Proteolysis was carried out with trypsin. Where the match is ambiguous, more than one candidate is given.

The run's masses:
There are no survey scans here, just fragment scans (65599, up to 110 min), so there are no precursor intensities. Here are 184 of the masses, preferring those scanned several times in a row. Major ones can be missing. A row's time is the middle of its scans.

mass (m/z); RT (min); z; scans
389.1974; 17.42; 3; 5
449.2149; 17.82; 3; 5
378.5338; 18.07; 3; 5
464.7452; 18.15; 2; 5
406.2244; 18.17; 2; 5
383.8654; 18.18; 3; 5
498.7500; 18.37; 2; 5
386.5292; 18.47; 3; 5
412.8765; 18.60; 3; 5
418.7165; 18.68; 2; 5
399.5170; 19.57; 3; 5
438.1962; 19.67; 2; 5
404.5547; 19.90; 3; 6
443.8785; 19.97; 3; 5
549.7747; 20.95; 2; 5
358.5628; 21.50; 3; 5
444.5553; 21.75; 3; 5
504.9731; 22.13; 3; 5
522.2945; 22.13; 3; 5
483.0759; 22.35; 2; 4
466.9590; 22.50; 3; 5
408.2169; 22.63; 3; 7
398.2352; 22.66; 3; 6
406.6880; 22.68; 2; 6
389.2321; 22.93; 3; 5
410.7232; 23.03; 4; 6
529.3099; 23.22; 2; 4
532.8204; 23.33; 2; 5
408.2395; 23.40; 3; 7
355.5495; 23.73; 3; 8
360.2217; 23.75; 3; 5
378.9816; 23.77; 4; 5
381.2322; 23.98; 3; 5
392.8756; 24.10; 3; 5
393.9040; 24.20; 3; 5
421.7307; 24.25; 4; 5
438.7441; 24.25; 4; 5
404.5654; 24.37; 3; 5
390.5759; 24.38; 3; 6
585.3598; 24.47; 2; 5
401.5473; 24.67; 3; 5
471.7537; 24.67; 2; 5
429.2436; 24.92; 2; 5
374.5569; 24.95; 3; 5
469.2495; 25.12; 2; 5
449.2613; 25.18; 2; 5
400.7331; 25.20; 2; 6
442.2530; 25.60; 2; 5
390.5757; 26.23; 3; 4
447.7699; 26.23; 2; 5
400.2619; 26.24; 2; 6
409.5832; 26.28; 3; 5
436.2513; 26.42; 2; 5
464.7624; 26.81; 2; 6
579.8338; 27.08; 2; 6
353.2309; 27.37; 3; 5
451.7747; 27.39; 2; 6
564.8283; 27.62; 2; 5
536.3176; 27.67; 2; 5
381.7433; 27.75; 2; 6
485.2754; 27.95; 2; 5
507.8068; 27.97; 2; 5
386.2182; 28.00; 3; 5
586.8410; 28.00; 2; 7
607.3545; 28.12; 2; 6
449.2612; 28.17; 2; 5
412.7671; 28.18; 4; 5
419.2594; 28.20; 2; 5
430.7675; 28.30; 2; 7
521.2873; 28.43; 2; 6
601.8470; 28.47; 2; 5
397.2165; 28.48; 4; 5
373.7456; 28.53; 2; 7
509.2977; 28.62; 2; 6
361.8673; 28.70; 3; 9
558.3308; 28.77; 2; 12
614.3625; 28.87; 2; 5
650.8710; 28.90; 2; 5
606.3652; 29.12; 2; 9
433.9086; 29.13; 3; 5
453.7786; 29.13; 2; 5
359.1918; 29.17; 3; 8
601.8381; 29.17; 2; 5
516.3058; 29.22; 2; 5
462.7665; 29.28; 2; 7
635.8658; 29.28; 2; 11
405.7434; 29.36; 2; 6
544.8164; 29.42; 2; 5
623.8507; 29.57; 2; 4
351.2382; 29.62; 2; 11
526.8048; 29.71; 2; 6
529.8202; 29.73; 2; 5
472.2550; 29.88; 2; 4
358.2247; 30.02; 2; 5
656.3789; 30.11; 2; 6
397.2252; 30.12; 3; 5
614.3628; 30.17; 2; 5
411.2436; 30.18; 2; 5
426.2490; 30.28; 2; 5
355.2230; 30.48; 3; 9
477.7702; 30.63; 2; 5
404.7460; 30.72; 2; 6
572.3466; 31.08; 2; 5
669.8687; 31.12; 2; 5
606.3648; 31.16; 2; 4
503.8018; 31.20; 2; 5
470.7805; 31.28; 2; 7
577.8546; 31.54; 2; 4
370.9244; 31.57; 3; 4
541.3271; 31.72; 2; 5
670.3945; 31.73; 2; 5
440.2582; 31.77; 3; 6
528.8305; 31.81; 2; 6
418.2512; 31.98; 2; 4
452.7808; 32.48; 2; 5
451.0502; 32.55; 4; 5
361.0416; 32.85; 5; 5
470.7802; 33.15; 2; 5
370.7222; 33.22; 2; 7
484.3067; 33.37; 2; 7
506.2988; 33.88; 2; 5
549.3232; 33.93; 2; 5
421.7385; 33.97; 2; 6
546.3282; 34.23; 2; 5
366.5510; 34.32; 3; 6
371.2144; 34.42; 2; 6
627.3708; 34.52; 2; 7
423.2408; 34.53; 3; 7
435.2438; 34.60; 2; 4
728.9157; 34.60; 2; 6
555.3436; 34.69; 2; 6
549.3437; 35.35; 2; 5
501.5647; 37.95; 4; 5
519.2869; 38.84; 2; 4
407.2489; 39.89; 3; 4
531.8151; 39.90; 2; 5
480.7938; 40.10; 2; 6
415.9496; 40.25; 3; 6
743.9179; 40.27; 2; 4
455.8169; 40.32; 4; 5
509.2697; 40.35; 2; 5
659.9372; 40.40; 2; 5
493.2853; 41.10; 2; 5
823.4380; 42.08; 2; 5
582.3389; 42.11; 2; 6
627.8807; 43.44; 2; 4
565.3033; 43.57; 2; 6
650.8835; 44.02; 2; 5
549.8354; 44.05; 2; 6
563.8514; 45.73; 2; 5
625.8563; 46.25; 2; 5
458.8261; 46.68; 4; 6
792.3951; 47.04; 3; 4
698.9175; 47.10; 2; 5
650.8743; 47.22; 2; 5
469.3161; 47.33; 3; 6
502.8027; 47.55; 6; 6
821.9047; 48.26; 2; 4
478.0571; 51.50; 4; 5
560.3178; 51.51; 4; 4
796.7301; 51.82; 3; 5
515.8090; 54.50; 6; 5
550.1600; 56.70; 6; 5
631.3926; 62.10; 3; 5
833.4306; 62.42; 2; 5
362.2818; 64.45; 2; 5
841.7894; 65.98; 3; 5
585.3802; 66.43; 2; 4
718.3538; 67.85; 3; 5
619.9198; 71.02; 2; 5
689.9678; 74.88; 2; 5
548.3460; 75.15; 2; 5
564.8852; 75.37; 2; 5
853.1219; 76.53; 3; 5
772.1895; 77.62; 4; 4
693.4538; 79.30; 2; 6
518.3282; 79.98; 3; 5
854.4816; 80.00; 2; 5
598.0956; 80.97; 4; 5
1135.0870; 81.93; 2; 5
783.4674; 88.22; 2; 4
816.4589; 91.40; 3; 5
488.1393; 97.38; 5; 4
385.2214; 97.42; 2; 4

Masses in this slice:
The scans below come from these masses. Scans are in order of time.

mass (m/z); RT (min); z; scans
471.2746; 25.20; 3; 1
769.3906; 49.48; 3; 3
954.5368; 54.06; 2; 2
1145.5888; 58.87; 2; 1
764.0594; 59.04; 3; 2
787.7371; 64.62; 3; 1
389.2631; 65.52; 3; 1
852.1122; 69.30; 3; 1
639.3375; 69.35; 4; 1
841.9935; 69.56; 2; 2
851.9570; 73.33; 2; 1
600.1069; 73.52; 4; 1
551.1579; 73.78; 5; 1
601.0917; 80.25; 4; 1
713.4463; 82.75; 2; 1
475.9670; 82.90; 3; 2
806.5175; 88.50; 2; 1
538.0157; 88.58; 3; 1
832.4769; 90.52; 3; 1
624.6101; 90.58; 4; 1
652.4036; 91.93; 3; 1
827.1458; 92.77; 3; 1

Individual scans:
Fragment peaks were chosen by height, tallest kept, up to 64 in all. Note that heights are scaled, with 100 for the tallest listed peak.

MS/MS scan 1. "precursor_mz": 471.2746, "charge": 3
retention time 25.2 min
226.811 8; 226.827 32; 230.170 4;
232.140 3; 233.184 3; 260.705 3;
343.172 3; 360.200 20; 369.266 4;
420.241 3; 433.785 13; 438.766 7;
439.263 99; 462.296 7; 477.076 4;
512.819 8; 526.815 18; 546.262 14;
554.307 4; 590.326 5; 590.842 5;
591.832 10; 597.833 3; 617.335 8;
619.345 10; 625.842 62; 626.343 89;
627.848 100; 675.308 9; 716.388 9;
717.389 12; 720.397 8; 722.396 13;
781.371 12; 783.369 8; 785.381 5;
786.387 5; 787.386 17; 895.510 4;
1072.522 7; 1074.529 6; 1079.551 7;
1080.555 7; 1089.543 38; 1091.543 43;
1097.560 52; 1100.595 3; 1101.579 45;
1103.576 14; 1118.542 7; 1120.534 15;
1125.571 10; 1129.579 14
Ranking:
1. [+304.2071]-K[+304.2071]EGEQGR: probable
Fragment ions: 360.20 y3, 526.82 b4^2, 546.26 y5, 433.79 b2^2, 619.35 b6^2, 675.31 y6, 462.30 b3^2, 590.84 b5^2, 369.27 b1^2, 232.14 y2, 343.17 y3-17

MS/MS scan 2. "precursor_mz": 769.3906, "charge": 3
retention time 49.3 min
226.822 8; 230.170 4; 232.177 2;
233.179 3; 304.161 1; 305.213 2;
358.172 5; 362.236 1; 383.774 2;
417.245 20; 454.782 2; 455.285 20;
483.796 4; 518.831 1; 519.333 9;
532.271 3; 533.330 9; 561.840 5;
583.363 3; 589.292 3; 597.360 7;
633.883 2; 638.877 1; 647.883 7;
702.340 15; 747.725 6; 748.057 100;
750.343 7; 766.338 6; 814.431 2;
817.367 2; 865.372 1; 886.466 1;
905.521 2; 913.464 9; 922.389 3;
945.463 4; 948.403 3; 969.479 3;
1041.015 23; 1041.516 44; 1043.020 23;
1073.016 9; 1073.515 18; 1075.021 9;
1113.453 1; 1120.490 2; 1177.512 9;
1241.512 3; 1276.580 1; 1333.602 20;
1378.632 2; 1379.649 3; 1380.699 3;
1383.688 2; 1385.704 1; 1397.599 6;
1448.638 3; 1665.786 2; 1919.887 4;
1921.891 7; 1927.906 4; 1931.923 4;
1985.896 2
Ranking:
1. [+304.2071]-GK[+304.2071]DGVGATM[+15.9949]DSMDLER: favoured
2. [+304.2071]-GK[+304.2071]DGVGATMDSM[+15.9949]DLER: outside chance
Fragment ions, assuming the first: 748.06 p-64^3, 1333.60 y13-64, 417.25 y3, 455.29 b3^2, 1177.51 y11-64, 533.33 b5^2, 597.36 b7^2, 647.88 b8^2, 750.34 y6, 1397.60 y13, 561.84 b6^2, 483.80 b4^2, 1927.91 y15-17, 945.46 b13^2, 1241.51 y11, 532.27 y4, 948.40 y8-64, 1448.64 y14-64, 305.21 whole tag, 1120.49 y10-64, 1276.58 y12-64, 638.88 b8-18^2, 304.16 y2, 865.37 y7, 362.24 b1, 1113.45 y9

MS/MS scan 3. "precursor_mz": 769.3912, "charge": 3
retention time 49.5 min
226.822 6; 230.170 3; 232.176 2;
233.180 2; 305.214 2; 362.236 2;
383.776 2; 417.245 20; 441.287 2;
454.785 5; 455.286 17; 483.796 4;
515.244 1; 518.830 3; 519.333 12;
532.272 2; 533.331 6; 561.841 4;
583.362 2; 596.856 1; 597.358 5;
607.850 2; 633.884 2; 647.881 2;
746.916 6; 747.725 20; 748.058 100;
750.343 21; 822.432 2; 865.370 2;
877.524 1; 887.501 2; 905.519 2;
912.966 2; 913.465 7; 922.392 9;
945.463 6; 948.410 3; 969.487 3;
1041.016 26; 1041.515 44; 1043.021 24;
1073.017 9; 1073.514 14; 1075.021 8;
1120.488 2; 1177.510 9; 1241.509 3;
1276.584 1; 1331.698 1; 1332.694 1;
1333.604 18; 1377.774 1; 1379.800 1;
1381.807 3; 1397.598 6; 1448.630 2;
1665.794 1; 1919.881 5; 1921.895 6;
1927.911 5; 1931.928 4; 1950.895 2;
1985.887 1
Ranking:
1. [+304.2071]-GK[+304.2071]DGVGATM[+15.9949]DSMDLER: secure
Fragment ions: 748.06 p-64^3, 750.34 y6, 417.25 y3, 1333.60 y13-64, 455.29 b3^2, 1177.51 y11-64, 533.33 b5^2, 945.46 b13^2, 1397.60 y13, 597.36 b7^2, 1927.91 y15-17, 561.84 b6^2, 483.80 b4^2, 1241.51 y11, 948.41 y8-64, 1448.63 y14-64, 647.88 b8^2, 865.37 y7, 822.43 b11^2, 1120.49 y10-64, 305.21 whole tag, 532.27 y4, 362.24 b1, 515.24 y4-17, 1276.58 y12-64

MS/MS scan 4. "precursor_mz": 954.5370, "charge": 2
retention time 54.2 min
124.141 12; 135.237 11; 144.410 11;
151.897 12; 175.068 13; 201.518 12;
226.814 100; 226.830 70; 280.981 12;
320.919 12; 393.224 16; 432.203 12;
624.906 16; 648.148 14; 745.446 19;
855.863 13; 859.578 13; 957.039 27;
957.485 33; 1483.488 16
Ranking: unidentified

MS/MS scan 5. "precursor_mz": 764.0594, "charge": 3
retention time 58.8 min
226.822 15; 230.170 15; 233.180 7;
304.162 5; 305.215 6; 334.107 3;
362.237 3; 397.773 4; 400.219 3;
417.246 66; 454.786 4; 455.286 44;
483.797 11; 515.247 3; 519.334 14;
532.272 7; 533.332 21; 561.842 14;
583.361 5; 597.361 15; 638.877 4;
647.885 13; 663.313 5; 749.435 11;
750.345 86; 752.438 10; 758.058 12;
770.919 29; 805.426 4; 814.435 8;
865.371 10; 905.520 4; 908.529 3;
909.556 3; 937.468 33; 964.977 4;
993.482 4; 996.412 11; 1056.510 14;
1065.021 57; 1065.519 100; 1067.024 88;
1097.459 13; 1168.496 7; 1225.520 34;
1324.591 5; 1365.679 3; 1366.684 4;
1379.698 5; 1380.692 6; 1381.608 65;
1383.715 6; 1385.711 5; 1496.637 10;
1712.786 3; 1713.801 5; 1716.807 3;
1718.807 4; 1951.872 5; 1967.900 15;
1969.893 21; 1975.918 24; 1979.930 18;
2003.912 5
Against scan 3, the neutral mass is about 16.00 Da lighter. Recurring here: that scan's b5^2, b6^2, b7^2, b8^2, y3, y4, y6 and y7. Shifted by that mass, divided by the ion's charge: scan 3's b11^2 to 814.44, b13^2 to 937.47, y11 to 1225.52, y13 to 1381.61.
Ranking:
1. [+304.2071]-GK[+304.2071]DGVGATMDSMDLER: secure
Fragment ions: 750.35 y6, 417.25 y3, 1381.61 y13, 455.29 b3^2, 1225.52 y11, 937.47 b13^2, 770.92 b10^2, 533.33 b5^2, 597.36 b7^2, 561.84 b6^2, 1097.46 y9, 647.89 b8^2, 758.06 p-18^3, 483.80 b4^2, 996.41 y8, 865.37 y7, 1496.64 y14, 814.44 b11^2, 1168.50 y10, 532.27 y4, 305.22 whole tag, 1324.59 y12, 304.16 y2, 663.31 y5, 638.88 b8-18^2, 805.43 b11-18^2, 397.77 b2^2, 964.98 y15^2, 515.25 y4-17, 334.11 internal-MDS, 362.24 b1, 400.22 y3-17

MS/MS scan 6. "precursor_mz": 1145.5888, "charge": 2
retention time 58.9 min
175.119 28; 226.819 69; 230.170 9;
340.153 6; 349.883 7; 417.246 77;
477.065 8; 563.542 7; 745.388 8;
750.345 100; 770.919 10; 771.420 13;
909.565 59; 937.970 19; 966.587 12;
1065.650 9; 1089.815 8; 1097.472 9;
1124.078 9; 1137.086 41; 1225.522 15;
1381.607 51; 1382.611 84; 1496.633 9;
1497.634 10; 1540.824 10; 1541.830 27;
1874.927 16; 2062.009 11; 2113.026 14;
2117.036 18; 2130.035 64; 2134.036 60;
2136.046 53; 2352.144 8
Same neutral mass as scan 5, in a different charge state and at about the same time. Shared peaks include scan 5's b10^2, y3, y6, y11, y13 and y14.
Ranking:
1. [+304.2071]-GK[+304.2071]DGVGATMDSMDLER: secure
Fragment ions: 750.35 y6, 1382.61 y13 13C, 417.25 y3, 909.57 b3, 1381.61 y13, 175.12 y1, 1225.52 y11, 771.42 b10^2 13C, 966.59 b4, 1497.63 y14 13C, 770.92 b10^2, 1540.82 b10, 1065.65 b5, 1496.63 y14

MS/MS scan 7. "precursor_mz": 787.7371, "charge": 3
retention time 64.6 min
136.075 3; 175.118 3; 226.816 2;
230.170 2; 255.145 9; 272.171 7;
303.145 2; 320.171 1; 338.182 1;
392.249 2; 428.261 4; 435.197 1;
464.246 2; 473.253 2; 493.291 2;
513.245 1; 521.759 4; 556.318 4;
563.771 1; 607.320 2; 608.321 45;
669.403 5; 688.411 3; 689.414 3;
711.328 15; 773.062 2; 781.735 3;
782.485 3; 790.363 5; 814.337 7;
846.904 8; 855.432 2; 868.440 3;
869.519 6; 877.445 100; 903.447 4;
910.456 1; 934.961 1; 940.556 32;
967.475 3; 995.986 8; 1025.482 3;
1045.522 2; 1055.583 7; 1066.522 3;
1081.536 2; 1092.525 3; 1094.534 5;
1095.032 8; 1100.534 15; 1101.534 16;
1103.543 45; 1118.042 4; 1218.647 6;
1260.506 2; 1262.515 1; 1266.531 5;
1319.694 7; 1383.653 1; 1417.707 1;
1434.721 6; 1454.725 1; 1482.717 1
Ranking:
1. [+304.2071]-STDYRDTYDASLLQGVPR: secure
Fragment ions: 877.45 y15^2, 608.32 b3, 940.56 y9, 711.33 b9^2, 255.15 y2-17, 995.99 b15^2, 846.90 b12^2, 1319.69 y12, 1055.58 y10, 272.17 y2, 869.52 y8, 1434.72 y13, 1218.65 y11, 790.36 b11^2, 669.40 y6, 903.45 b13^2, 428.26 y4, 556.32 y5, 521.76 b6^2, 967.48 b14^2, 782.49 y7, 136.08 imm. Y, 175.12 y1, 781.74 p-18^3, 1025.48 b6-17, 868.44 y15-18^2, 1045.52 b16^2, 464.25 b5^2, 392.25 b1, 493.29 b2, 513.25 b6-17^2, 435.20 internal-DYR, 320.17 internal-YR, 934.96 y16^2, 563.77 b7-17^2, 910.46 b5-17

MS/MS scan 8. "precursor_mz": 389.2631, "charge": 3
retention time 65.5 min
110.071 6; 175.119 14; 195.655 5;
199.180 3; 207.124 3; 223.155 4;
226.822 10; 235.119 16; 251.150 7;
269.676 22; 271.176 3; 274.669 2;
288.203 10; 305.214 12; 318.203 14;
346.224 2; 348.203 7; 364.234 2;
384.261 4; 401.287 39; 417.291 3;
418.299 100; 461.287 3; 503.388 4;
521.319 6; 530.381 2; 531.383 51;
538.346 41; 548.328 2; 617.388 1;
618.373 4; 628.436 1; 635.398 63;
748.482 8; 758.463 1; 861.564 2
Ranking:
1. [+304.2071]-IIPHLIR: probable
Fragment ions: 418.30 b1, 635.40 y5, 531.38 b2, 538.35 y4, 401.29 y3, 269.68 y4^2, 235.12 internal-PH, 175.12 y1, 318.20 y5^2, 305.21 whole tag, 288.20 y2, 748.48 y6, 251.15 internal-HL, 348.20 internal-IPH, 110.07 imm. H, 521.32 y4-17, 618.37 y5-17, 503.39 a2, 223.16 internal-HL-28, 384.26 y3-17, 271.18 y2-17, 207.12 internal-PH-28, 461.29 internal-IPHL, 364.23 internal-HLI, 628.44 b3

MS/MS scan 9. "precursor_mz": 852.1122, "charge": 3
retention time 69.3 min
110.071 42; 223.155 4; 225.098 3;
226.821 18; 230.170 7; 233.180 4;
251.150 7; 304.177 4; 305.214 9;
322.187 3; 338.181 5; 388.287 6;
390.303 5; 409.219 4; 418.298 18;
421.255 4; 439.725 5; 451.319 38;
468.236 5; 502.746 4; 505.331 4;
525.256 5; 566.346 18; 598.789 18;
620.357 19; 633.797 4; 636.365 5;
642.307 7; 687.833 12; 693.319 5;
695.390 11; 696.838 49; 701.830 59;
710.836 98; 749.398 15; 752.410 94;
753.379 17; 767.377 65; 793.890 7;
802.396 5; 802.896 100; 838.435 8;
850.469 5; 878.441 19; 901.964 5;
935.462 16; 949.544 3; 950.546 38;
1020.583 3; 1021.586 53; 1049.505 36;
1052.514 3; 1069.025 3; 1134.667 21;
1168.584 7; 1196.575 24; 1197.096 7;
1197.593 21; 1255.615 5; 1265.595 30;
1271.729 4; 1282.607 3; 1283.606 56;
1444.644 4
Ranking:
1. [+304.2071]-ISDEEGNFSHLAVVGEDK[+304.2071]: secure
Fragment ions: 802.90 b12^2, 710.84 b10^2, 752.41 y4, 767.38 b11^2, 701.83 b10-18^2, 1283.61 b9, 1021.59 y7, 110.07 imm. H, 451.32 y1, 950.55 y6, 1049.51 b7, 1265.60 b9-18, 1196.58 b8, 1134.67 y8, 620.36 b3, 878.44 b5, 418.30 b1, 566.35 y2, 935.46 b6, 749.40 b4, 695.39 y3, 305.21 whole tag, 251.15 internal-HL, 793.89 b12-18^2, 1168.58 a8, 901.96 b14^2, 636.37 y9^2, 390.30 a1, 1255.62 a9, 338.18 internal-SHL, 421.26 internal-HLAV, 505.33 b2, 1271.73 y9, 223.16 internal-HL-28, 409.22 internal-SHLA, 322.19 internal-HLA, 225.10 internal-SH, 1069.03 y17^2, 1052.51 b17^2

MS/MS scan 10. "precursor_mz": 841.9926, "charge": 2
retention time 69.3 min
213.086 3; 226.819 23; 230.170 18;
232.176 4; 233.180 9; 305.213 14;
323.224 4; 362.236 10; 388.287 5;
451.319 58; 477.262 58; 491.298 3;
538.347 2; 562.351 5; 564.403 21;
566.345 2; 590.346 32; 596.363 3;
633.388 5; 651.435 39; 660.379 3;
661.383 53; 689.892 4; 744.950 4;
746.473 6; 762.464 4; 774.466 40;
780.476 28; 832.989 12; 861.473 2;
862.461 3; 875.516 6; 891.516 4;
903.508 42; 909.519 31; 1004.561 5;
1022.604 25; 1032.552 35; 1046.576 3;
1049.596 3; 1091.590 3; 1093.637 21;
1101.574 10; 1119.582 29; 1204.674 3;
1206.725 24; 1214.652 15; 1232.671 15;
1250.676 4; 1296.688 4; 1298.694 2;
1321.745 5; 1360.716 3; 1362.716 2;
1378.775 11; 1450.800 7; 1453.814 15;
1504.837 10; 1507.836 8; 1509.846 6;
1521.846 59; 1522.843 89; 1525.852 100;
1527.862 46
Ranking:
1. [+304.2071]-GDLALEESLK[+304.2071]: secure
Fragment ions: 451.32 y1, 477.26 b2, 661.38 b4, 903.51 b6, 774.47 b5, 651.44 y3, 1032.55 b7, 590.35 b3, 909.52 y5, 1119.58 b8, 780.48 y4, 1022.60 y6, 1206.73 y8, 564.40 y2, 1093.64 y7, 1214.65 b9-18, 1232.67 b9, 305.21 whole tag, 832.99 p-18^2, 1101.57 b8-18, 362.24 b1, 875.52 a6, 746.47 a5, 1004.56 a7, 633.39 a4, 1321.75 y9, 562.35 a3, 762.46 y4-18, 891.52 y5-18, 1204.67 a9, 1091.59 a8

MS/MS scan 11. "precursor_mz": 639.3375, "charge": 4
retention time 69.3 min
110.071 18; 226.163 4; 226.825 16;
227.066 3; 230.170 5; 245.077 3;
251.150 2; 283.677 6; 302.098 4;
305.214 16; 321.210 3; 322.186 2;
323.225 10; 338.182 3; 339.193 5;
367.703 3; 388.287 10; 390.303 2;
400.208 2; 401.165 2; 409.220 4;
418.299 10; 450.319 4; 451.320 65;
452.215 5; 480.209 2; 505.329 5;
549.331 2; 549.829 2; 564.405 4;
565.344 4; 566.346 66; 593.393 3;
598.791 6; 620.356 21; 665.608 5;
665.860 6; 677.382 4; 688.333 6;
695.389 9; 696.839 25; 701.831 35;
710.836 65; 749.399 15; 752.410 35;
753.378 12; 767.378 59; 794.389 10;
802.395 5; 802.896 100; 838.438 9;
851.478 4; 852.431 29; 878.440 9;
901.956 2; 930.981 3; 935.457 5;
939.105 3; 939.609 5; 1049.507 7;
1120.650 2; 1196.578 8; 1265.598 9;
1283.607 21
Same neutral mass as scan 9, at another charge and at about the same time. The peaks in common include scan 9's b10^2, b11^2, b12^2, b14^2, y1, y2, y3 and y4.
Ranking:
1. [+304.2071]-ISDEEGNFSHLAVVGEDK[+304.2071]: secure
Fragment ions: 802.90 b12^2, 566.35 y2, 710.84 b10^2, 451.32 y1, 767.38 b11^2, 752.41 y4, 701.83 b10-18^2, 852.43 b13^2, 1283.61 b9, 620.36 b3, 110.07 imm. H, 305.21 whole tag, 749.40 b4, 418.30 b1, 794.39 b12-17^2, 695.39 y3, 1265.60 b9-18, 878.44 b5, 1196.58 b8, 1049.51 b7, 283.68 y2^2, 339.19 y3-18^2, 505.33 b2, 935.46 b6, 851.48 y5, 302.10 internal-GED, 677.38 y3-18, 226.16 y1^2, 409.22 internal-SHLA, 227.07 internal-DE-18, 245.08 internal-DE, 367.70 y4-18^2, 338.18 internal-SHL, 390.30 a1, 322.19 internal-HLA, 901.96 b14^2, 401.17 internal-VGED, 251.15 internal-HL

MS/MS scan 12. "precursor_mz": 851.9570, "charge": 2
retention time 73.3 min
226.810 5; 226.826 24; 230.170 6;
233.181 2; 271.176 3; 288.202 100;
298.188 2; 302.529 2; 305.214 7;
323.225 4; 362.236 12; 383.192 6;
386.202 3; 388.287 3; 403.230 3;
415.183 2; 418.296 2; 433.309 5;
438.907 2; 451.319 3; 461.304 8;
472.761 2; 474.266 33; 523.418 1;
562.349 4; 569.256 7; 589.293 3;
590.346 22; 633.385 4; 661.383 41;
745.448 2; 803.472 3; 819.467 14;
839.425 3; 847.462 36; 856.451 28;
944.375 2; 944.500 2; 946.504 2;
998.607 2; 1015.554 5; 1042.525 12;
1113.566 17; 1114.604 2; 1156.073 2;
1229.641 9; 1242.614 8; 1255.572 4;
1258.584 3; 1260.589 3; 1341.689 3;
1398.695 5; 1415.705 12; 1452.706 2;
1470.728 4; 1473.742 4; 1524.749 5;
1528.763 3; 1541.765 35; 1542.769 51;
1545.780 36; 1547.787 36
Ranking:
1. [+304.2071]-GVEAWPAVDADLR: secure
Fragment ions: 288.20 y2, 661.38 b4, 847.46 b5, 474.27 y4, 856.45 y8, 590.35 b3, 1113.57 y10, 819.47 a5, 1042.53 y9, 362.24 b1, 1415.71 b11, 1229.64 b9, 461.30 b2, 1242.61 y11, 569.26 internal-PAVDAD, 305.21 whole tag, 383.19 internal-PAVD, 1015.55 b7, 433.31 a2, 633.39 a4, 562.35 a3, 271.18 y2-17, 589.29 y5, 1341.69 y12, 839.43 y8-17, 403.23 y3, 386.20 y3-17, 415.18 internal-DADL

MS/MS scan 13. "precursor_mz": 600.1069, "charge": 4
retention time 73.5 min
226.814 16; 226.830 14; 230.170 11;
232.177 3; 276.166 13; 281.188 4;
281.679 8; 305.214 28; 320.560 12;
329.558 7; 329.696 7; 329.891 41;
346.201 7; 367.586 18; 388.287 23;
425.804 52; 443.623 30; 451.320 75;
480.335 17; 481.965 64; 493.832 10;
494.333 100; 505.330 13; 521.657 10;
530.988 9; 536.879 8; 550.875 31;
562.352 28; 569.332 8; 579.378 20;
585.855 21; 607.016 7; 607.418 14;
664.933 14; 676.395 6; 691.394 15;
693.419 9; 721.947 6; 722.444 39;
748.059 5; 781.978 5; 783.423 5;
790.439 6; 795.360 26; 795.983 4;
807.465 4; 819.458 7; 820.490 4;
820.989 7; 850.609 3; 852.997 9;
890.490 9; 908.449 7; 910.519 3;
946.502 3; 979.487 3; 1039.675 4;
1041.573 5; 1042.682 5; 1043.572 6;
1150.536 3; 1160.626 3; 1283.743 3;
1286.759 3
Ranking:
1. [+304.2071]-LK[+304.2071]HLLDDFNNQK[+304.2071]: secure
Fragment ions: 494.33 b3^2, 451.32 y1, 481.97 b7^3, 425.80 b2^2, 329.89 b3^3, 722.44 b7^2, 550.88 b4^2, 443.62 b6^3, 562.35 y2-17, 305.21 whole tag, 579.38 y2, 367.59 b4^3, 607.42 b5^2, 664.93 b6^2, 693.42 y3, 853.00 b9^2, 530.99 b8^3, 281.68 y2-17^2, 607.02 b10^3, 790.44 y4-17, 676.40 y3-17, 807.47 y4, 795.98 b8^2
Probable second peptide in the scan: [+304.2071]-SLGEQALGAFEDTR, charge 3, m/z 599.98; its peaks: 276.17 y2, 505.33 b2, 691.39 b4, 795.36 y7, 819.46 b5, 890.49 b6, 908.45 y8, 979.49 y9

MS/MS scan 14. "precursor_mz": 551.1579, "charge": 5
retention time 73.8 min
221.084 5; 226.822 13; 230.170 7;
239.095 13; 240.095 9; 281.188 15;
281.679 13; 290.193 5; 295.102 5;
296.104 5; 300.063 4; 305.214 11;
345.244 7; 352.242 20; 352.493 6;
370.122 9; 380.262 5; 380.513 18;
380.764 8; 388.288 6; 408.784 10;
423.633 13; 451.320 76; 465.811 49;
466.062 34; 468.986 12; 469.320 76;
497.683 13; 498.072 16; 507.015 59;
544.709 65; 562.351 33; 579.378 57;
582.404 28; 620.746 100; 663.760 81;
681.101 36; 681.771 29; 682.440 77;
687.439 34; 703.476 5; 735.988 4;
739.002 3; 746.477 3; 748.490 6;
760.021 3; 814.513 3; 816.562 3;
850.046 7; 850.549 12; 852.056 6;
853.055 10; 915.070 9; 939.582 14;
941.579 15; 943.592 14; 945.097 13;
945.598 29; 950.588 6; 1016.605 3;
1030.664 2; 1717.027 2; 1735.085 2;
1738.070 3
Ranking:
1. [+304.2071]-K[+304.2071]K[+304.2071]VHLLLDEALQK[+304.2071]: secure
Fragment ions: 620.75 b8^3, 663.76 b9^3, 469.32 b4^3, 451.32 y1, 544.71 b6^3, 507.02 b5^3, 579.38 y2, 687.44 b10^3, 562.35 y2-17, 582.40 b7^3, 423.63 b3^3, 281.68 y2-17^2, 305.21 whole tag, 290.19 y2^2, 703.48 b4^2, 746.48 y4-17, 760.02 b5^2, 816.56 b6^2, 1030.66 b10^2

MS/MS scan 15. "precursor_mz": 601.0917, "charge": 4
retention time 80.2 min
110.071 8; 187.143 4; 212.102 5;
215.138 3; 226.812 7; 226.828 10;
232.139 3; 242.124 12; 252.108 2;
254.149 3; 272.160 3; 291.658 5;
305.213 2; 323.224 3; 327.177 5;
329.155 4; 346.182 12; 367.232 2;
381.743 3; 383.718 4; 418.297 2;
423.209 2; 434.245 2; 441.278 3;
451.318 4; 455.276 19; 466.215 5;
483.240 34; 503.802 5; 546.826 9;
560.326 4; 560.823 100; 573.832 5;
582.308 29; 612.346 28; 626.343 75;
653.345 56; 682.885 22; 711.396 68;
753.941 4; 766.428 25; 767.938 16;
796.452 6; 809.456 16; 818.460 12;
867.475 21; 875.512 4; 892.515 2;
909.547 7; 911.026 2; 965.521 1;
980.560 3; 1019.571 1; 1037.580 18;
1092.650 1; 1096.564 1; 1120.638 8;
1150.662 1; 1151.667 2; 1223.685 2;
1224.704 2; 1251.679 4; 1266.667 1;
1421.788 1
Ranking:
1. [+304.2071]-RSTIFPNMIGLTIAVHNGR: secure
Fragment ions: 560.82 b7^2, 626.34 b8^2, 711.40 b10^2, 653.35 y6, 483.24 y4, 582.31 y5, 766.43 y7, 682.89 b9^2, 867.48 y8, 455.28 b5^2, 1037.58 y10, 809.46 b12-18^2, 767.94 b11^2, 818.46 b12^2, 346.18 y3, 242.12 y4^2, 1120.64 b7, 110.07 imm. H, 909.55 b5, 327.18 y6^2, 503.80 b6^2, 466.22 y4-17, 291.66 y5^2, 212.10 internal-PN, 187.14 internal-TI-28, 1251.68 b8, 383.72 y7^2, 329.16 y3-17, 272.16 internal-GLT, 215.14 internal-TI, 254.15 internal-GLT-18, 980.56 y9, 381.74 b4^2, 232.14 y2, 305.21 whole tag, 252.11 internal-HN, 892.52 b5-17, 434.25 y8^2, 1223.69 a8, 1421.79 b10, 1092.65 a7, 1150.66 y11, 1019.57 y10-18

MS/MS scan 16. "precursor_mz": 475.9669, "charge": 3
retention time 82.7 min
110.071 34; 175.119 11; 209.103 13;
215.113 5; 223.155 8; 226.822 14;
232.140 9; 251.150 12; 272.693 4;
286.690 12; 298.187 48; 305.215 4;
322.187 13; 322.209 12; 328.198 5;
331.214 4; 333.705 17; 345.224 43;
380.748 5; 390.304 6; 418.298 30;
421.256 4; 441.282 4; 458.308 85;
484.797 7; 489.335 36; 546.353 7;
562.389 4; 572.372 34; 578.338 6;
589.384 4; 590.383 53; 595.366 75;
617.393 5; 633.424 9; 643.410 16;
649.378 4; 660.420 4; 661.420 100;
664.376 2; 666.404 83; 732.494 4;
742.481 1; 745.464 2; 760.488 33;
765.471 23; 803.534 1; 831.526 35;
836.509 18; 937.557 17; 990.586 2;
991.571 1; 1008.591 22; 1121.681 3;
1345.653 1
Ranking:
1. [+304.2071]-LATAVAHLIGR: secure
Fragment ions: 661.42 b4, 458.31 y4, 666.40 y6, 595.37 y5, 590.38 b3, 298.19 y5^2, 345.22 y3, 489.34 b2, 831.53 b6, 572.37 b3-18, 110.07 imm. H, 760.49 b5, 418.30 b1, 765.47 y7, 1008.59 y10, 836.51 y8, 937.56 y9, 333.71 y6^2, 643.41 b4-18, 209.10 internal-AH, 322.19 internal-AHL, 251.15 internal-HL, 175.12 y1, 232.14 y2, 633.42 a4, 223.16 internal-HL-28, 484.80 b7^2, 390.30 a1, 578.34 y5-17, 328.20 y3-17, 215.11 y2-17, 305.22 whole tag, 421.26 internal-VAHL, 732.49 a5, 562.39 a3, 649.38 y6-17, 441.28 y4-17, 990.59 y10-18, 991.57 y10-17, 742.48 b5-18, 803.53 a6

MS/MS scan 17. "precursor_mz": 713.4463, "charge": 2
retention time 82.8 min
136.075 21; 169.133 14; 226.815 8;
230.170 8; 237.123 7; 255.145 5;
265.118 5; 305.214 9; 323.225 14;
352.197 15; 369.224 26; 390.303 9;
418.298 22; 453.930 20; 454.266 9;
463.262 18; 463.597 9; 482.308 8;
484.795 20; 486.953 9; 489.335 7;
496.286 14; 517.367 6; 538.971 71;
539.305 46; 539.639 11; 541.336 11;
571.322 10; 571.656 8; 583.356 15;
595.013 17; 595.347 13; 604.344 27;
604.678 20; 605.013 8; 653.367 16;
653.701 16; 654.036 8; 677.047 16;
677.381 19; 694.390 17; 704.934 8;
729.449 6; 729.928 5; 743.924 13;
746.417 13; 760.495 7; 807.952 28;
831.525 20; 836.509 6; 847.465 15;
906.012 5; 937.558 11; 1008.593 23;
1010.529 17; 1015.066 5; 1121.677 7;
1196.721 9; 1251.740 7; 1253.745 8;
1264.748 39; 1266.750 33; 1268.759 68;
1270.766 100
Same neutral mass as scan 16, at another charge and at about the same time. Recurring here: scan 16's b1, b2, b5, b6, b7^2, y8, y9 and y10.
Ranking:
1. [+304.2071]-LATAVAHLIGR: probable
Fragment ions: 1008.59 y10, 418.30 b1, 831.53 b6, 484.80 b7^2, 496.29 y10-17^2, 541.34 b8^2, 937.56 y9, 390.30 a1, 305.21 whole tag, 704.93 p-17^2, 760.50 b5, 489.34 b2, 836.51 y8

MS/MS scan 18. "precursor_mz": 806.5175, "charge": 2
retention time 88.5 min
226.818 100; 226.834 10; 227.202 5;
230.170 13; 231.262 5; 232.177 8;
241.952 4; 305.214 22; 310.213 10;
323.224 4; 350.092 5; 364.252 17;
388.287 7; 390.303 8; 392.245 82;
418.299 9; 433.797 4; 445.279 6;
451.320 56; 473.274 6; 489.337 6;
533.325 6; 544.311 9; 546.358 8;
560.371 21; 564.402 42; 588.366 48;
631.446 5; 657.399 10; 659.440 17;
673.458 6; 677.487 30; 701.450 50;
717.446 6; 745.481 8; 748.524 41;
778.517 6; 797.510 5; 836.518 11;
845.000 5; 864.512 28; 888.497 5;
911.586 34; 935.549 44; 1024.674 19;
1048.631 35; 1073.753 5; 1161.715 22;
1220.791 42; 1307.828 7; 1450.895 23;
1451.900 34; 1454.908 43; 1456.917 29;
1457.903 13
Ranking:
1. [+304.2071]-SPVLYALLK[+304.2071]: secure
Fragment ions: 392.25 b1, 451.32 y1, 701.45 b4, 588.37 b3, 935.55 b6, 564.40 y2, 1220.79 y8, 748.52 y4, 1048.63 b7, 911.59 y5, 677.49 y3, 864.51 b5, 1161.72 b8, 305.21 whole tag, 560.37 a3, 1024.67 y6, 364.25 a1, 836.52 a5, 310.21 internal-PVL, 657.40 internal-PVLYAL, 544.31 internal-PVLYA, 673.46 a4, 473.27 internal-PVLY, 797.51 p-18^2

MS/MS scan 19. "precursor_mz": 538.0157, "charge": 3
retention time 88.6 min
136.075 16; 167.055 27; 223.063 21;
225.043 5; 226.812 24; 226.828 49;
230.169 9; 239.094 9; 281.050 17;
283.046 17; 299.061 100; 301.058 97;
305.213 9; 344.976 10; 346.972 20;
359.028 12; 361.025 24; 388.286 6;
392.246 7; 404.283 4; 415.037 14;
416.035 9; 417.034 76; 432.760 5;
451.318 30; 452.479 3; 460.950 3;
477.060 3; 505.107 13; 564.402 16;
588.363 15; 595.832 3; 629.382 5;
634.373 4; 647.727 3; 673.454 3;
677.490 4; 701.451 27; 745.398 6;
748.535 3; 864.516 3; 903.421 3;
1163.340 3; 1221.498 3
The same neutral mass as scan 18, at another charge and at about the same time. Shared peaks include that scan's b1, b3, b4, b5, y1, y2 and y3.
Ranking:
1. [+304.2071]-SPVLYALLK[+304.2071]: secure
Fragment ions: 451.32 y1, 701.45 b4, 136.08 imm. Y, 564.40 y2, 588.36 b3, 305.21 whole tag, 392.25 b1, 677.49 y3, 864.52 b5, 673.45 a4

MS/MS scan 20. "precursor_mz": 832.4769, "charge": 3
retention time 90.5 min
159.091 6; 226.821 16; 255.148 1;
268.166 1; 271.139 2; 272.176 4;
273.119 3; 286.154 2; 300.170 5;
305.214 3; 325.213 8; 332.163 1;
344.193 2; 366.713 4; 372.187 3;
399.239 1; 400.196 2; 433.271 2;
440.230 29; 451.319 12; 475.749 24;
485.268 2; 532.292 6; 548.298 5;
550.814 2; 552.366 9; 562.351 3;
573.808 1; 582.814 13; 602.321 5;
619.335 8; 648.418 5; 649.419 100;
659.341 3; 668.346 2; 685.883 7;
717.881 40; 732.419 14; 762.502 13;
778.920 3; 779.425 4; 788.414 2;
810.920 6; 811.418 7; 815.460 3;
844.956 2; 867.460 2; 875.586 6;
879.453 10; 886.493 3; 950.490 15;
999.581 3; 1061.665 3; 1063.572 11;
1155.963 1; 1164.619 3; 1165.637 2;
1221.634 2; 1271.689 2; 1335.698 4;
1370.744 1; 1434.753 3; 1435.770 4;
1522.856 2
Ranking:
1. [+304.2071]-QDALM[+15.9949]ALTGNVWLIPTK[+304.2071]: secure
Fragment ions: 649.42 y3, 950.49 b6, 732.42 b4, 762.50 y4, 451.32 y1, 1063.57 b7, 879.45 b5, 552.37 y2, 325.21 y3^2, 619.34 b3, 159.09 imm. W, 875.59 y5, 548.30 b2, 300.17 internal-WL, 272.18 internal-WL-28, 273.12 internal-TGN, 1434.75 b11, 1061.67 y6, 305.21 whole tag, 815.46 b5-64, 372.19 internal-TGNV, 999.58 b7-64, 886.49 b6-64, 1164.62 b8, 271.14 internal-GNV, 433.27 b1, 286.15 internal-VW, 1221.63 b9, 1271.69 b10-64, 400.20 internal-NVW, 399.24 internal-VWL, 332.16 internal-ALM[+15.9949]

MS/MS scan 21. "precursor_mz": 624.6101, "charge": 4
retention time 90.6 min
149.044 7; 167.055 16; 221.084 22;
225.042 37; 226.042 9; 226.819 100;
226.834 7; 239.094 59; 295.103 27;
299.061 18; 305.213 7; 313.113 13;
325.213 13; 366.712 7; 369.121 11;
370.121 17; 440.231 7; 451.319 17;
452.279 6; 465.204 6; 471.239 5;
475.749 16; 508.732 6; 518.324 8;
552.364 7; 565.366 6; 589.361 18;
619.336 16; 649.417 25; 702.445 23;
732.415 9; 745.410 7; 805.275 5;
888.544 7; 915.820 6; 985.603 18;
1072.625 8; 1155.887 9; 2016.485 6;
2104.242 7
The same neutral mass as scan 20, in a different charge state and at about the same time. The peaks in common include that scan's b3, b4, y1, y2, y3 and y3^2.
Ranking:
1. [+304.2071]-QDALM[+15.9949]ALTGNVWLIPTK[+304.2071]: probable
Fragment ions: 649.42 y3, 451.32 y1, 619.34 b3, 325.21 y3^2, 732.42 b4, 552.36 y2, 305.21 whole tag
Probable second peptide in the scan: [+304.2071]-NVAIVSPTTLLATLR, charge 3, m/z 625.05; its peaks: 518.32 b2, 589.36 b3, 702.45 b4, 888.54 b6, 985.60 b7, 1072.63 y10

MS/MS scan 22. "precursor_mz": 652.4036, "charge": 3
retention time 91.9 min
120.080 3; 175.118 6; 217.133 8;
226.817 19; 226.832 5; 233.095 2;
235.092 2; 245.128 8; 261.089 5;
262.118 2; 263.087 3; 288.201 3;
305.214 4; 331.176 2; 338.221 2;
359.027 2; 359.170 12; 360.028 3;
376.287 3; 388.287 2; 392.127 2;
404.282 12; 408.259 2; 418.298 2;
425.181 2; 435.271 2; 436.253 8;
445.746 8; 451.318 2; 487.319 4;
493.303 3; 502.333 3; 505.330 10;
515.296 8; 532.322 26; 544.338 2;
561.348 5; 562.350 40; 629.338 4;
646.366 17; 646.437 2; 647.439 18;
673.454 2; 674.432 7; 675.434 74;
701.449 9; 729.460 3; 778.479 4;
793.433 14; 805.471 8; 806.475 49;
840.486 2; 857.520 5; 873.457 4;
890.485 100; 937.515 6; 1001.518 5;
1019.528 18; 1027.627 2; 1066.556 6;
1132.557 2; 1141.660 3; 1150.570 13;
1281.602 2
Ranking:
1. [+304.2071]-LSPVLNGLQNLTLLR: probable
Fragment ions: 505.33 b2, 701.45 b4, 175.12 y1, 857.52 y7, 305.21 whole tag, 487.32 b2-18, 502.33 y4, 288.20 y2, 729.46 y6, 1141.66 y10, 418.30 b1, 840.49 y7-17, 673.45 a4, 1027.63 y9
Probable second peptide in the scan: [+304.2071]-VTGIMMEPFNPFLR, charge 3, m/z 652.68; its peaks: 435.27 y3, 532.32 y4, 562.35 b3, 646.37 y5, 675.43 b4, 793.43 y6, 806.48 b5, 890.49 y7, 937.52 b6, 1019.53 y8, 1066.56 b7, 1150.57 y9, 1281.60 y10

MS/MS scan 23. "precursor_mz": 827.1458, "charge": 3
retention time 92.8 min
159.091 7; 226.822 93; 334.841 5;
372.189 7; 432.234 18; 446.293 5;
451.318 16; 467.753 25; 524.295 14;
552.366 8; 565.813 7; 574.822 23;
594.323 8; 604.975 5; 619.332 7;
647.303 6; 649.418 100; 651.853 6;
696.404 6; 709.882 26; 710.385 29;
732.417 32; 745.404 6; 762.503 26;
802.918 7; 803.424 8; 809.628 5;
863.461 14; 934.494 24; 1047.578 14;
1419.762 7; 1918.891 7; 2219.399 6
Against scan 20, this peptide measures about 15.99 Da lighter. Shared peaks include scan 20's b3, b4, y1, y2, y3 and y4. Moved by the same mass: scan 20's b5 to 863.46, b6 to 934.49, b7 to 1047.58.
Ranking:
1. [+304.2071]-QDALMALTGNVWLIPTK[+304.2071]: secure
Fragment ions: 649.42 y3, 732.42 b4, 762.50 y4, 934.49 b6, 451.32 y1, 863.46 b5, 1047.58 b7, 552.37 y2, 159.09 imm. W, 372.19 internal-TGNV, 619.33 b3

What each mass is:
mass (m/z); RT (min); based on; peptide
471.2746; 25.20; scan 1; [+304.2071]-K[+304.2071]EGEQGR
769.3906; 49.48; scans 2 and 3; [+304.2071]-GK[+304.2071]DGVGATM[+15.9949]DSMDLER
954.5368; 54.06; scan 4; no label
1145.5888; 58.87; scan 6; [+304.2071]-GK[+304.2071]DGVGATMDSMDLER
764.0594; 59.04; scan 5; [+304.2071]-GK[+304.2071]DGVGATMDSMDLER
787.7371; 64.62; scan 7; [+304.2071]-STDYRDTYDASLLQGVPR
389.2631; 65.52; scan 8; [+304.2071]-IIPHLIR
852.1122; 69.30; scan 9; [+304.2071]-ISDEEGNFSHLAVVGEDK[+304.2071]
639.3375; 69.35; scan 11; [+304.2071]-ISDEEGNFSHLAVVGEDK[+304.2071]
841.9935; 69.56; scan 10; [+304.2071]-GDLALEESLK[+304.2071]
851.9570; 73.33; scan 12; [+304.2071]-GVEAWPAVDADLR
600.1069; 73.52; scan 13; [+304.2071]-LK[+304.2071]HLLDDFNNQK[+304.2071]
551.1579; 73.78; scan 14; [+304.2071]-K[+304.2071]K[+304.2071]VHLLLDEALQK[+304.2071]
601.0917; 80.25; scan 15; [+304.2071]-RSTIFPNMIGLTIAVHNGR
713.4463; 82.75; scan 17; [+304.2071]-LATAVAHLIGR
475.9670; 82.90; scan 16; [+304.2071]-LATAVAHLIGR
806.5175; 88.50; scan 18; [+304.2071]-SPVLYALLK[+304.2071]
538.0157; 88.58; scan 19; [+304.2071]-SPVLYALLK[+304.2071]
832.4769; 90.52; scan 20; [+304.2071]-QDALM[+15.9949]ALTGNVWLIPTK[+304.2071]
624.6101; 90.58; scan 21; [+304.2071]-QDALM[+15.9949]ALTGNVWLIPTK[+304.2071]
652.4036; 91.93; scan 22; [+304.2071]-LSPVLNGLQNLTLLR
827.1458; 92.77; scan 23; [+304.2071]-QDALMALTGNVWLIPTK[+304.2071]